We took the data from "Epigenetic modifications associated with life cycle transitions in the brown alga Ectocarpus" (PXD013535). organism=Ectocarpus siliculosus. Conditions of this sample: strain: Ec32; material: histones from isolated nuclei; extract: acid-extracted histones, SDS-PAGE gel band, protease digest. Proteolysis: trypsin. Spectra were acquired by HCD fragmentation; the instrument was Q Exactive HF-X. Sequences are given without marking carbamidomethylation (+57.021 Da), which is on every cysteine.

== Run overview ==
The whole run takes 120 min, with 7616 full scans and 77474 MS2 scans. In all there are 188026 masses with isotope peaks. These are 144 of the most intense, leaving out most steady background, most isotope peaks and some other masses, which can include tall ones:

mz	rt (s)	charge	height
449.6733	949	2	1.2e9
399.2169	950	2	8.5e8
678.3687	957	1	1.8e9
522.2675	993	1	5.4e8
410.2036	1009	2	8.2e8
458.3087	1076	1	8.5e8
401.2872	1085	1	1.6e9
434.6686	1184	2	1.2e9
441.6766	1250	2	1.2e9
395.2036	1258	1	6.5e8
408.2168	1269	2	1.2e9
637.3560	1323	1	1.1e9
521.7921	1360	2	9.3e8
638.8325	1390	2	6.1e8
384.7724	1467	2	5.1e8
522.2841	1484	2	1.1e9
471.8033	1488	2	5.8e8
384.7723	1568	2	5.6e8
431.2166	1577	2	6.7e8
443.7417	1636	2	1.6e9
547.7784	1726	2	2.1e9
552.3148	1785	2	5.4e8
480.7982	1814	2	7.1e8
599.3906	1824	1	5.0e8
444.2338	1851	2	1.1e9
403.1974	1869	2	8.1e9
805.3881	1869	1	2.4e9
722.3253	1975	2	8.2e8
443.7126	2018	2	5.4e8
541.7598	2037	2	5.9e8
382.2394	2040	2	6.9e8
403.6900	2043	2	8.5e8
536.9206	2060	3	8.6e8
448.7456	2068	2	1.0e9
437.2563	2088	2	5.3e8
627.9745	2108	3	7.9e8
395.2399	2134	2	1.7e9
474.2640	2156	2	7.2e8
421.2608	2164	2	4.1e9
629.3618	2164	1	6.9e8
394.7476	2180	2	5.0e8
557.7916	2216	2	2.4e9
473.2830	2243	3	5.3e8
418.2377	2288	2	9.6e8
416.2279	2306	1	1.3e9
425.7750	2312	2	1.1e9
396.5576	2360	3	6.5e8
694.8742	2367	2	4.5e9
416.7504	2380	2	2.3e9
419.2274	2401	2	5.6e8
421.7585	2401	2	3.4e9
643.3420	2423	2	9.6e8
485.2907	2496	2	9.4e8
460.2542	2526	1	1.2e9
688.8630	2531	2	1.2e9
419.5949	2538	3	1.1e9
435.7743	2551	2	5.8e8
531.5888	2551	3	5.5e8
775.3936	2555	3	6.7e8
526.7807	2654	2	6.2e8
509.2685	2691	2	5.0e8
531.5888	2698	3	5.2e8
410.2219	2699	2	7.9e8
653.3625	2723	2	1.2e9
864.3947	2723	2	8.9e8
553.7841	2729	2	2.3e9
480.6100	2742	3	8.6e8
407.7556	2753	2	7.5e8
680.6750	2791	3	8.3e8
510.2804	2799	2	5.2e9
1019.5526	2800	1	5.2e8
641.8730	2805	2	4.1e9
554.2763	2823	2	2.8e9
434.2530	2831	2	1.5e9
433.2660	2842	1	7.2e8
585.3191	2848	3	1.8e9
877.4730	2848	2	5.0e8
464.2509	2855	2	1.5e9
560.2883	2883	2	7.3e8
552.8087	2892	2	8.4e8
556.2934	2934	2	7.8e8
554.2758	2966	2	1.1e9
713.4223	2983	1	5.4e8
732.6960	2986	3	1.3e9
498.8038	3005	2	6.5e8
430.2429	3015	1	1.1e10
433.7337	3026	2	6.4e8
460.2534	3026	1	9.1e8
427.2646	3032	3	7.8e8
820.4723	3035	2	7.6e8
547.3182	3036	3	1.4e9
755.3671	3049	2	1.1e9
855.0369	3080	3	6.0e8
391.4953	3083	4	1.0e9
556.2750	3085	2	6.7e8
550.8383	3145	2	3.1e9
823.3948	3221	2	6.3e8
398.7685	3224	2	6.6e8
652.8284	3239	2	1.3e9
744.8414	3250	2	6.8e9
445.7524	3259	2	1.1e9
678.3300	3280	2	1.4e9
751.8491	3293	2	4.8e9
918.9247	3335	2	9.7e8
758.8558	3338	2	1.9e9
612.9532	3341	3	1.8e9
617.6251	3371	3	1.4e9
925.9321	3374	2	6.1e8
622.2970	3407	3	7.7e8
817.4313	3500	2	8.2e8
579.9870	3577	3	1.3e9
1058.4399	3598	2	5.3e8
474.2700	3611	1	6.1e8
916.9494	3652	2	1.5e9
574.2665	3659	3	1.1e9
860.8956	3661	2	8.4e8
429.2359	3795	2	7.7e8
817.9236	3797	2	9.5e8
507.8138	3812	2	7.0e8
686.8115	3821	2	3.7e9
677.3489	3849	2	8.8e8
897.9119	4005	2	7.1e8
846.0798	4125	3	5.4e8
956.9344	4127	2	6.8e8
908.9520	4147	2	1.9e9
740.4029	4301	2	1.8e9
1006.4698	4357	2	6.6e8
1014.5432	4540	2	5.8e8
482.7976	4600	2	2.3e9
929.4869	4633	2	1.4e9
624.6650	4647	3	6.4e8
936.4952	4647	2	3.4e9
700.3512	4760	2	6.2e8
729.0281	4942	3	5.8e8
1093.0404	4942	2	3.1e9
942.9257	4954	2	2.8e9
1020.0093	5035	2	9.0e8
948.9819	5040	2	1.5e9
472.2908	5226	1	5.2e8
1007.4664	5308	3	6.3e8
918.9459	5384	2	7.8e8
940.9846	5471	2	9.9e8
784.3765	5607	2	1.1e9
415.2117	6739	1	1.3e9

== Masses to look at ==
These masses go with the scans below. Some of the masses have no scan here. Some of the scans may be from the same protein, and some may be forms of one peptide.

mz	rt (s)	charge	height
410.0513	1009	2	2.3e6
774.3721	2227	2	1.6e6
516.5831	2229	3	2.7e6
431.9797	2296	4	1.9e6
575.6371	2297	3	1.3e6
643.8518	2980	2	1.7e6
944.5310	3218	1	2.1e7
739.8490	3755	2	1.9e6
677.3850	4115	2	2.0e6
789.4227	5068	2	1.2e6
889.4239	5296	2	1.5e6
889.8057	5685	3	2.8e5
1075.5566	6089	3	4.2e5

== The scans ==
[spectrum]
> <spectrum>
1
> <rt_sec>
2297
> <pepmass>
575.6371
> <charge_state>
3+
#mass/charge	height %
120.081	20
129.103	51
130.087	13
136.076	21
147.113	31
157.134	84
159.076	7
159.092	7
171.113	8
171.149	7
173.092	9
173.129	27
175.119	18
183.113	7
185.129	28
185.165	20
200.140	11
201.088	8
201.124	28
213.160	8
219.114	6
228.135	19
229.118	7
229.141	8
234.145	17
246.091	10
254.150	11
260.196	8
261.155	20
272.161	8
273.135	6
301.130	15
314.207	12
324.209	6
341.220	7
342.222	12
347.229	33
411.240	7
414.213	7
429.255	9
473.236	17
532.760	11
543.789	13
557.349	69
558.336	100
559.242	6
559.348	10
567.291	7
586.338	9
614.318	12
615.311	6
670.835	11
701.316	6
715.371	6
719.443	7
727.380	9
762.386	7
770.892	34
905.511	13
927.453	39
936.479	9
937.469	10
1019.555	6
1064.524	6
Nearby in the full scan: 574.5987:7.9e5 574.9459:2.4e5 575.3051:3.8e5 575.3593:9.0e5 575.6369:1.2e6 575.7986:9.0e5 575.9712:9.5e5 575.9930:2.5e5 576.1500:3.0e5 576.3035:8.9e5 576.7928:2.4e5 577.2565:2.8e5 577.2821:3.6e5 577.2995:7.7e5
Best match: ALSLIYHPDKNPDNK
Posterior probability: 99%
Protein: DnaJ-like/ Sec63 translocase subunit (Esi_0063_0098, D7G5A7)
Marked peaks: 129.103 [y1-18], 130.087 [y1-17], 136.076 [immonium Y], 147.113 [y1], 157.134 [a2], 185.129 [b2], 254.150 [b3-18], 261.155 [y2], 272.161 [b3], 314.207 [int LSL], 414.213 [int IYH], 473.236 [y4], 532.760 [y9^2], 670.835 [y11^2], 715.371 [y6], 727.380 [y12^2], 762.386 [y13-17^2], 770.892 [y13^2], 927.453 [y8]

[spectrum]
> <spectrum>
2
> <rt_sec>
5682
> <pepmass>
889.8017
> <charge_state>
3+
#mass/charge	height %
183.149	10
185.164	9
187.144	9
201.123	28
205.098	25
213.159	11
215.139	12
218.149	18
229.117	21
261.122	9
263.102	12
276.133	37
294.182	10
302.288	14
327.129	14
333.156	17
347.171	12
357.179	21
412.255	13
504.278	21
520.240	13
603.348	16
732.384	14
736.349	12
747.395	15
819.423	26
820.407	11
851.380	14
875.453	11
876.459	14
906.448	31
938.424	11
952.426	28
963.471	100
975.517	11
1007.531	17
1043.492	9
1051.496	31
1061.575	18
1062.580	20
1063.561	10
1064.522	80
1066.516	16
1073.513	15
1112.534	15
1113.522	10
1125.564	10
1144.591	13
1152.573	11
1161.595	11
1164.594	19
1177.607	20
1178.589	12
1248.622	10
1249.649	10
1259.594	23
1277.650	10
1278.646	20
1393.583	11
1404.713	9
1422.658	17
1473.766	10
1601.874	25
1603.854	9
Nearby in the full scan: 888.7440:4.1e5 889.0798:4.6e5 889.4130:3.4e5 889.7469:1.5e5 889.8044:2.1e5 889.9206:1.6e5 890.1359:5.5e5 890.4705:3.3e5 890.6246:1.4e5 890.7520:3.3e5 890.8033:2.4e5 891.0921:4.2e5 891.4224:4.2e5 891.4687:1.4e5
Best match: GFAAEFDSLKPLLTLTGSSEVSLER
Posterior probability: 99%
Protein: PH domain-containing protein (Esi_0245_0002, D7FT48)
Marked peaks: 187.144 [int LT-28], 201.123 [int SL], 205.098 [b2], 215.139 [int LT], 229.117 [int EV], 263.102 [int FD], 276.133 [b3], 347.171 [b4], 504.278 [y4], 603.348 [y5], 732.384 [y6], 819.423 [y7], 906.448 [y8], 938.424 [b9], 963.471 [y9], 1064.522 [y10], 1066.516 [b10], 1177.607 [y11], 1278.646 [y12], 1473.766 [b14-17], 1601.874 [y15], 1603.854 [b15]

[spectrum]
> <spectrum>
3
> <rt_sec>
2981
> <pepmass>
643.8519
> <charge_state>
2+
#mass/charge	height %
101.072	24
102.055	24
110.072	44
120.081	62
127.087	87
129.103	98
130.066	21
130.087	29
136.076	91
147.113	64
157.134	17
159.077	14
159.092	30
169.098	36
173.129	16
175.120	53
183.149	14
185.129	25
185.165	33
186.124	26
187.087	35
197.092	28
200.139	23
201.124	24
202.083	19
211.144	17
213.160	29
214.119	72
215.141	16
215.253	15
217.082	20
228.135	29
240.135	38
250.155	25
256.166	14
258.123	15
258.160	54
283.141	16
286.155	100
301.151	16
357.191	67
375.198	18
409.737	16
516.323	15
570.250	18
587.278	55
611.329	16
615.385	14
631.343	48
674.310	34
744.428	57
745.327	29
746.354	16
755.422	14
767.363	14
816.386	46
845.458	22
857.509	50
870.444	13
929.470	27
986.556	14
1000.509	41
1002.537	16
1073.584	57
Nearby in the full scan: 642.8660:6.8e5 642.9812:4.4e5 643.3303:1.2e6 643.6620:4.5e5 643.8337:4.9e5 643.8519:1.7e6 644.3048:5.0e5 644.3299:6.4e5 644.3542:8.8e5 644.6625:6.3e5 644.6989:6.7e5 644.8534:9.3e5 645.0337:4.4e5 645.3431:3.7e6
Best match: VNSELLDQQLK
Posterior probability: 99%
Protein: Uncharacterized protein (Esi_0084_0037, D7G7K7)
Marked peaks: 101.072 [immonium Q], 102.055 [immonium E], 129.103 [y1-18], 130.087 [y1-17], 147.113 [y1], 186.124 [a2], 197.092 [b2-17], 214.119 [b2], 283.141 [b3-18], 301.151 [b3], 631.343 [y5], 744.428 [y6], 857.509 [y7], 986.556 [y8], 1073.584 [y9]

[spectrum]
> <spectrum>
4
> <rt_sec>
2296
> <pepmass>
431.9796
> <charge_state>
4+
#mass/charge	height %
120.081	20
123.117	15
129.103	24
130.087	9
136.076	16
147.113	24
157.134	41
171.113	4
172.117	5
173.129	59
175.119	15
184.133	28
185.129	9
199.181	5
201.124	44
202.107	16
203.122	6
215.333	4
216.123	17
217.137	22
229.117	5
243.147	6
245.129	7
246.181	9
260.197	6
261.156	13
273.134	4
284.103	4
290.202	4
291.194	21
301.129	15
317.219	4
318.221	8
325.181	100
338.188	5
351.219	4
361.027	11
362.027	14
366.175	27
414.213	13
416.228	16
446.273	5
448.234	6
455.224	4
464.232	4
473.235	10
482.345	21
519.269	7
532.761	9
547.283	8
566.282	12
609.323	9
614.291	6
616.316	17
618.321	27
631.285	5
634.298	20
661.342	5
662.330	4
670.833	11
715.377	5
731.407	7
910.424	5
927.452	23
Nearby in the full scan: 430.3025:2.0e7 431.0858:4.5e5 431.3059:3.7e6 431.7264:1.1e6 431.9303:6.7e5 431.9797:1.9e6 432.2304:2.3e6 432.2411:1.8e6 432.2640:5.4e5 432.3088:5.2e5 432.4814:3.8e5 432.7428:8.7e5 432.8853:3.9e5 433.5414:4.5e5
Same neutral mass as scan 1, at another charge and at about the same time. The peaks in common include scan 1's b2, y1, y2, y4, y6, y8, y9^2 and y11^2.
Best match: ALSLIYHPDKNPDNK
Posterior probability: 99%
Protein: DnaJ-like/ Sec63 translocase subunit (Esi_0063_0098, D7G5A7)
Marked peaks: 129.103 [y1-18], 130.087 [y1-17], 136.076 [immonium Y], 147.113 [y1], 157.134 [a2], 185.129 [b2], 243.147 [y2-18], 261.156 [y2], 414.213 [int IYH], 455.224 [y4-18], 464.232 [y8^2], 473.235 [y4], 532.761 [y9^2], 614.291 [y10^2], 618.321 [b11-17^2], 670.833 [y11^2], 715.377 [y6], 910.424 [y8-17], 927.452 [y8]

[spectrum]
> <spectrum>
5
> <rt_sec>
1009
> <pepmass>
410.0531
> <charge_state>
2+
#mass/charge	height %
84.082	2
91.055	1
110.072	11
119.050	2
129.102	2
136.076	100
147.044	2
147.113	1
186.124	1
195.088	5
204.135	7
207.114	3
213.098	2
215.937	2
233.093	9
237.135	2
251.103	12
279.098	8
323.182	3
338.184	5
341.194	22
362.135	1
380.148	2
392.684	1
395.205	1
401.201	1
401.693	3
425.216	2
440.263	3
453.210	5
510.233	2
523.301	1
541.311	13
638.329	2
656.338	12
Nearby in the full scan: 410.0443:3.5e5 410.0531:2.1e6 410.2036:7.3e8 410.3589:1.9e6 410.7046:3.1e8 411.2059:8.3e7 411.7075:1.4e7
Best match: unknown
Seems to contain ions of: YDTVHGK (2+, m/z 410.20): 147.113 [y1], 204.135 [y2], 279.098 [b2], 341.194 [y3], 380.148 [b3], 440.263 [y4], 541.311 [y5], 656.338 [y6]

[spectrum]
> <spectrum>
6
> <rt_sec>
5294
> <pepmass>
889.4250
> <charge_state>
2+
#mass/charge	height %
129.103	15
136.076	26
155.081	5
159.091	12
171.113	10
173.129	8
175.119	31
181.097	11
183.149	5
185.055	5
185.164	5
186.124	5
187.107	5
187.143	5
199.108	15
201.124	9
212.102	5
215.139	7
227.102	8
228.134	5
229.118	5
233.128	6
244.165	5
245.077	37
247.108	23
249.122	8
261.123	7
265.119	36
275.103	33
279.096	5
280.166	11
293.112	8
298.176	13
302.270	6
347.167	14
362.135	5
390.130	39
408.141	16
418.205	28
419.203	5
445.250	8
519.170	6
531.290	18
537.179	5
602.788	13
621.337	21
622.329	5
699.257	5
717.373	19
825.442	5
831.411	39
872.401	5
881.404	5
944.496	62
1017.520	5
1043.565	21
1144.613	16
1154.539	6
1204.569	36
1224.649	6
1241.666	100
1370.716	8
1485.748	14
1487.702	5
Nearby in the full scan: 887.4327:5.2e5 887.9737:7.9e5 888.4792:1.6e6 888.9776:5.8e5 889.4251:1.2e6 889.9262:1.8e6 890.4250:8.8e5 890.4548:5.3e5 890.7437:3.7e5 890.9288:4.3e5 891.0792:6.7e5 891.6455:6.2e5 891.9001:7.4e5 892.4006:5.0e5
Best match: EYDEPTVLNWIAGDR
Posterior probability: 99%
Protein: PH domain-containing protein (Esi_0245_0002, D7FT48)
Marked peaks: 136.076 [immonium Y], 159.091 [immonium W], 171.113 [int PT-28], 173.129 [int TV-28], 175.119 [y1], 181.097 [int PT-18], 199.108 [int PT], 201.124 [int TV], 227.102 [int EP], 228.134 [int LN], 245.077 [int DE], 265.119 [a2], 275.103 [b2-18], 279.096 [int YD], 280.166 [int PTV-18], 293.112 [b2], 298.176 [int PTV], 347.167 [y3], 390.130 [b3-18], 408.141 [b3], 418.205 [y4], 519.170 [b4-18], 531.290 [y5], 537.179 [b4], 621.337 [y11^2], 717.373 [y6], 831.411 [y7], 944.496 [y8], 1043.565 [y9], 1144.613 [y10], 1224.649 [y11-17], 1241.666 [y11], 1370.716 [y12], 1485.748 [y13]

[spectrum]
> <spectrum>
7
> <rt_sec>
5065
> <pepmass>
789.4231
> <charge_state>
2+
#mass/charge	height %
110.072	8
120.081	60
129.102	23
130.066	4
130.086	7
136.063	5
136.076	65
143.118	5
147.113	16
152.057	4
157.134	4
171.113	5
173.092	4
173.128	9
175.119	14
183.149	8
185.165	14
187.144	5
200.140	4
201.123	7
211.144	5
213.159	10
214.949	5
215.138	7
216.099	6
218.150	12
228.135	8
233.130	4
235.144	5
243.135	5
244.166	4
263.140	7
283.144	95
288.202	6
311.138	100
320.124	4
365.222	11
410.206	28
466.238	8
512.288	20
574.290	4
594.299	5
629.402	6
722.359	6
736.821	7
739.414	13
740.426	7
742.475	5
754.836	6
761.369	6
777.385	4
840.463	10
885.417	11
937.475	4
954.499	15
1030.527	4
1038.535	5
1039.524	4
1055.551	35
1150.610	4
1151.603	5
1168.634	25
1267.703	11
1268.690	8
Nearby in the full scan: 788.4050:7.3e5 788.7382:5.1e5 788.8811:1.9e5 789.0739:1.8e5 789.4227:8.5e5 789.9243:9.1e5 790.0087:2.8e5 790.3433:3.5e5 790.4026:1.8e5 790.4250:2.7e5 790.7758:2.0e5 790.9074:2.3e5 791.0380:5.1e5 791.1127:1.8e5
Best match: FYVLTNTGGIFFAK
Posterior probability: 99%
Protein: PH domain-containing protein (Esi_0245_0002, D7FT48)
Marked peaks: 120.081 [immonium F], 129.102 [y1-18], 130.086 [y1-17], 136.076 [immonium Y], 143.118 [int GI-28], 147.113 [y1], 171.113 [int GI], 185.165 [int VL-28], 187.144 [int LT-28], 200.140 [y2-18], 201.123 [y2-17], 213.159 [int VL], 215.138 [int LT], 216.099 [int TN], 218.150 [y2], 228.135 [int GGI], 235.144 [int YV-28], 263.140 [int YV], 283.144 [a2], 311.138 [b2], 365.222 [y3], 410.206 [b3], 512.288 [y4], 739.414 [y7], 840.463 [y8], 937.475 [y9-17], 954.499 [y9], 1055.551 [y10], 1151.603 [y11-17], 1168.634 [y11], 1267.703 [y12]

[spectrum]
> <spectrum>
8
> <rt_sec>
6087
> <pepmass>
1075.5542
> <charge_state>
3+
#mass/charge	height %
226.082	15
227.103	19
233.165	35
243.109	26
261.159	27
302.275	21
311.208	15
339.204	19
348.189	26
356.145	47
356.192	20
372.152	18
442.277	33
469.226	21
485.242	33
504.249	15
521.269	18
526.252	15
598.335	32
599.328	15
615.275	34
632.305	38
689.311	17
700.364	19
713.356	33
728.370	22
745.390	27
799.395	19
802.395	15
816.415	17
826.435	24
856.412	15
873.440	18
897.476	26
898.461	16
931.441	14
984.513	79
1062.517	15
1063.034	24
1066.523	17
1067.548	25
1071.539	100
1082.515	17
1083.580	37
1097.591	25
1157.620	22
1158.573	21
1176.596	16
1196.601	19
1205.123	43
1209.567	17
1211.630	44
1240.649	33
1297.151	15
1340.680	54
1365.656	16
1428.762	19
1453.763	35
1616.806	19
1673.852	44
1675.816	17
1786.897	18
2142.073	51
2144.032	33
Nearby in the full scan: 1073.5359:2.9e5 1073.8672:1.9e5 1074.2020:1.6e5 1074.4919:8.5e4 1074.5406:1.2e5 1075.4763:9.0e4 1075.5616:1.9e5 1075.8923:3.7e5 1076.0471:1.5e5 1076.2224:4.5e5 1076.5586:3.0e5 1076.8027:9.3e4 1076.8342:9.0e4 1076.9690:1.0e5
Best match: LFENQLAGPIPEELGYLENLSALDLHSNK
Posterior probability: 99%
Protein: Leucine Rich Repeat Protein (Esi_0106_0039, D7FH88)
Marked peaks: 227.103 [int PE], 233.165 [a2], 243.109 [int NQ], 261.159 [b2], 339.204 [int LAGP], 348.189 [y3], 356.145 [int PEE], 356.192 [int NQL], 372.152 [int ENQ], 469.226 [int IPEE], 485.242 [y4], 504.249 [b4], 526.252 [int PEELG], 598.335 [y5], 615.275 [b5-17], 632.305 [b5], 689.311 [int PEELGY], 713.356 [y6], 728.370 [b6-17], 745.390 [b6], 799.395 [b7-17], 816.415 [b7], 826.435 [y7], 856.412 [b8-17], 873.440 [b8], 897.476 [y8], 984.513 [y9], 1062.517 [y19-18^2], 1063.034 [y19-17^2], 1071.539 [y19^2], 1083.580 [b10], 1097.591 [y10], 1176.596 [y21^2], 1196.601 [y22-17^2], 1205.123 [y22^2], 1211.630 [y11], 1240.649 [y23^2], 1340.680 [y12], 1453.763 [y13], 1616.806 [y14], 1673.852 [y15], 2142.073 [y19]

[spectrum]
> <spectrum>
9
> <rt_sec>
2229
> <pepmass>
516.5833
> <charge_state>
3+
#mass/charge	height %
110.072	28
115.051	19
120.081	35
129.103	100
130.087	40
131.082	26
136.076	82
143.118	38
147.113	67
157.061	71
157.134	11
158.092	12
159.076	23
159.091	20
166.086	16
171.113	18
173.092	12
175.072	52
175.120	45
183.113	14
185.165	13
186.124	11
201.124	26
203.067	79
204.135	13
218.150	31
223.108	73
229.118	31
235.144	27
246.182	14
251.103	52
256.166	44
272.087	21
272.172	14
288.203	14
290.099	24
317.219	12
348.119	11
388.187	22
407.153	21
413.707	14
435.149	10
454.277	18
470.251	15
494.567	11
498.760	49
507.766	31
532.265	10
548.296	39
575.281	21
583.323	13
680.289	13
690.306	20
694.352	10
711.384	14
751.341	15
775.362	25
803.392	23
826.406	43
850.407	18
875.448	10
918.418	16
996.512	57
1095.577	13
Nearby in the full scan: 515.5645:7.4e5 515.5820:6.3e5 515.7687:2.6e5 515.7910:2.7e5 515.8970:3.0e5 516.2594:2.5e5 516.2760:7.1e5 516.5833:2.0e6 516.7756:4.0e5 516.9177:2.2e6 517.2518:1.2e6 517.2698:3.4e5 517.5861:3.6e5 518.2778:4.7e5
Best match: SDSYVGLDQEHAVK
Posterior probability: 99%
Protein: DnaJ-like/ Sec63 translocase subunit (Esi_0063_0098, D7G5A7)
Marked peaks: 110.072 [immonium H], 129.103 [y1-18], 130.087 [y1-17], 136.076 [immonium Y], 147.113 [y1], 175.072 [a2], 203.067 [b2], 246.182 [y2], 272.087 [b3-18], 290.099 [b3], 317.219 [y3], 413.707 [y7^2], 435.149 [b4-18], 454.277 [y4], 470.251 [y8^2], 498.760 [y9^2], 548.296 [y10^2], 583.323 [y5], 694.352 [y6-17], 711.384 [y6], 826.406 [y7], 996.512 [y9], 1095.577 [y10]

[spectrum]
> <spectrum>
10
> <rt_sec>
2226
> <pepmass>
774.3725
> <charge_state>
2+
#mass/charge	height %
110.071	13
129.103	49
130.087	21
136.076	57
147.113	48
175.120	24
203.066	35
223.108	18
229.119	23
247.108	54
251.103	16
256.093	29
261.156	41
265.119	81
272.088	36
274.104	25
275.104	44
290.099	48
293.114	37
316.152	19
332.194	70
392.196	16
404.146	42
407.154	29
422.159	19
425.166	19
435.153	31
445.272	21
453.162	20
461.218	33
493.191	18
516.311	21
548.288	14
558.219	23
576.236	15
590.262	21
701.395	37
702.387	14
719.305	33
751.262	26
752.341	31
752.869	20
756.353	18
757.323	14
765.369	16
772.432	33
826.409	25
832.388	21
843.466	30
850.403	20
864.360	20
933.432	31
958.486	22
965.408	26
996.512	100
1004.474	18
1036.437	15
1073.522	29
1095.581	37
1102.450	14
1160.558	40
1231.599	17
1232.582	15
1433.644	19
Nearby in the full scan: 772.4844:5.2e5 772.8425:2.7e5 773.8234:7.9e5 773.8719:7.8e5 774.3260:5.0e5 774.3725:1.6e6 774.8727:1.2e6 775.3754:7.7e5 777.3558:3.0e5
The same neutral mass as scan 9, at another charge and at about the same time. Shared peaks include scan 9's b2, b3, y1, y7, y9 and y10.
Best match: SDSYVGLDQEHAVK
Posterior probability: 99%
Protein: DnaJ-like/ Sec63 translocase subunit (Esi_0063_0098, D7G5A7)
Marked peaks: 110.071 [immonium H], 129.103 [y1-18], 130.087 [y1-17], 136.076 [immonium Y], 147.113 [y1], 203.066 [b2], 272.088 [b3-18], 290.099 [b3], 425.166 [a4], 435.153 [b4-18], 453.162 [b4], 765.369 [parent-18^2], 826.409 [y7], 996.512 [y9], 1095.581 [y10]

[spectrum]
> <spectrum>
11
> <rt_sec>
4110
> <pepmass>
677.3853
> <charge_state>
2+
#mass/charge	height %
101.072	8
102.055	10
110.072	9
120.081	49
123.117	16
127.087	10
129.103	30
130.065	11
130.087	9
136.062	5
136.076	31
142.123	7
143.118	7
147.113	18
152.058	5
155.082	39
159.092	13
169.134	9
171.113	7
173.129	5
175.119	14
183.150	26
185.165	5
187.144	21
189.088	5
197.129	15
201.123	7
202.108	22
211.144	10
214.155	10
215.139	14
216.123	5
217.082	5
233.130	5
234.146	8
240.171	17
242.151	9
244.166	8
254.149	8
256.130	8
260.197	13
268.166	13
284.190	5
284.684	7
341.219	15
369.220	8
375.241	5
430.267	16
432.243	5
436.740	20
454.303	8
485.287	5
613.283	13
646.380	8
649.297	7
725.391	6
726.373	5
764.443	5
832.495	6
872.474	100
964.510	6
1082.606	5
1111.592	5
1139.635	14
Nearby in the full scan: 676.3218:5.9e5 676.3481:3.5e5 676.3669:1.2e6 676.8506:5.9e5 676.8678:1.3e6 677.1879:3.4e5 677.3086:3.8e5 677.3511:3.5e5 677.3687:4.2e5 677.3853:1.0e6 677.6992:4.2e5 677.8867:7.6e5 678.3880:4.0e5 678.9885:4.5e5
Best match: LTGPIPETLGDLK
Posterior probability: 99%
Protein: Leucine Rich Repeat Protein (Esi_0106_0039, D7FH88)
Marked peaks: 102.055 [immonium E], 129.103 [y1-18], 130.087 [y1-17], 147.113 [y1], 187.144 [a2], 197.129 [b2-18], 215.139 [b2], 244.166 [a3], 254.149 [b3-18], 256.130 [int TGP], 260.197 [y2], 268.166 [int GPI], 432.243 [y4], 436.740 [y8^2], 613.283 [int PETLGD], 646.380 [y6], 872.474 [y8], 1082.606 [y10], 1139.635 [y11]

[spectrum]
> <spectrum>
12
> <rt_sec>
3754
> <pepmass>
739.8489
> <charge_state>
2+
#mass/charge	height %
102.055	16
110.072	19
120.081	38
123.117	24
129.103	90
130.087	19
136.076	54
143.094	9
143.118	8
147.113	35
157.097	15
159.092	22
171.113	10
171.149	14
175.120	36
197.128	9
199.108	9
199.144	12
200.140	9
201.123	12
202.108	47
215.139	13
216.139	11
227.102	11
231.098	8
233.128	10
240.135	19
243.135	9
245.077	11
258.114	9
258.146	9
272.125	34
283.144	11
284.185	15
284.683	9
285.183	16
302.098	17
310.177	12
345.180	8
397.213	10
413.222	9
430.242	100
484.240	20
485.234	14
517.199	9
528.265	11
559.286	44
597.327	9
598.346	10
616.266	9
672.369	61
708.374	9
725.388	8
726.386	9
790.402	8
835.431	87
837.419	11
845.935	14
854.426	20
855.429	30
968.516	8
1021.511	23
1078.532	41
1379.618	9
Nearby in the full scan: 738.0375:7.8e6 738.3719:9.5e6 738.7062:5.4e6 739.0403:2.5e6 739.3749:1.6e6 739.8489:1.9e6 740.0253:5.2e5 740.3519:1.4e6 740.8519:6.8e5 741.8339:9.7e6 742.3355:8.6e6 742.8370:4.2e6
Best match: VGDEGWYLEPTGR
Posterior probability: 99%
Protein: PH domain-containing protein (Esi_0245_0002, D7FT48)
Marked peaks: 102.055 [immonium E], 129.103 [a2], 136.076 [immonium Y], 157.097 [b2], 159.092 [immonium W], 171.113 [int PT-28], 175.120 [y1], 199.108 [int PT], 215.139 [int LE-28], 227.102 [int EP], 243.135 [int LE], 245.077 [int DE], 272.125 [b3], 302.098 [int GDE], 430.242 [y4], 559.286 [y5], 672.369 [y6], 835.431 [y7], 1021.511 [y8], 1078.532 [y9], 1379.618 [y12]

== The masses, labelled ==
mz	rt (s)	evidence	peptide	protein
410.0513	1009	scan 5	not assigned	-
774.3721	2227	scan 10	SDSYVGLDQEHAVK	DnaJ-like/ Sec63 translocase subunit (D7G5A7)
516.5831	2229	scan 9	SDSYVGLDQEHAVK	DnaJ-like/ Sec63 translocase subunit (D7G5A7)
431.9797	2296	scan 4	ALSLIYHPDKNPDNK	DnaJ-like/ Sec63 translocase subunit (D7G5A7)
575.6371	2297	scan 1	ALSLIYHPDKNPDNK	DnaJ-like/ Sec63 translocase subunit (D7G5A7)
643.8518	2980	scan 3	VNSELLDQQLK	Uncharacterized protein (D7G7K7)
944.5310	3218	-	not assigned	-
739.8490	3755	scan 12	VGDEGWYLEPTGR	PH domain-containing protein (D7FT48)
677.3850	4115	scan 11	LTGPIPETLGDLK	Leucine Rich Repeat Protein (D7FH88)
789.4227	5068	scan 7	FYVLTNTGGIFFAK	PH domain-containing protein (D7FT48)
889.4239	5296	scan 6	EYDEPTVLNWIAGDR	PH domain-containing protein (D7FT48)
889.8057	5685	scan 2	GFAAEFDSLKPLLTLTGSSEVSLER	PH domain-containing protein (D7FT48)
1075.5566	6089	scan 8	LFENQLAGPIPEELGYLENLSALDLHSNK	Leucine Rich Repeat Protein (D7FH88)

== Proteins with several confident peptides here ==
- Scans 1, 4, 9 and 10: 2 peptides of DnaJ-like/ Sec63 translocase subunit (Esi_0063_0098, D7G5A7). These scans cover residues 125-139 and 534-547 of its 623 residues.
- Scans 2, 6, 7 and 12: 4 peptides of PH domain-containing protein (Esi_0245_0002, D7FT48). These scans cover residues 26-64, 130-142 and 161-175 of its 452 residues.
- Scans 8 and 11: 2 peptides of Leucine Rich Repeat Protein (Esi_0106_0039, D7FH88). These scans cover residues 100-141 of its 448 residues.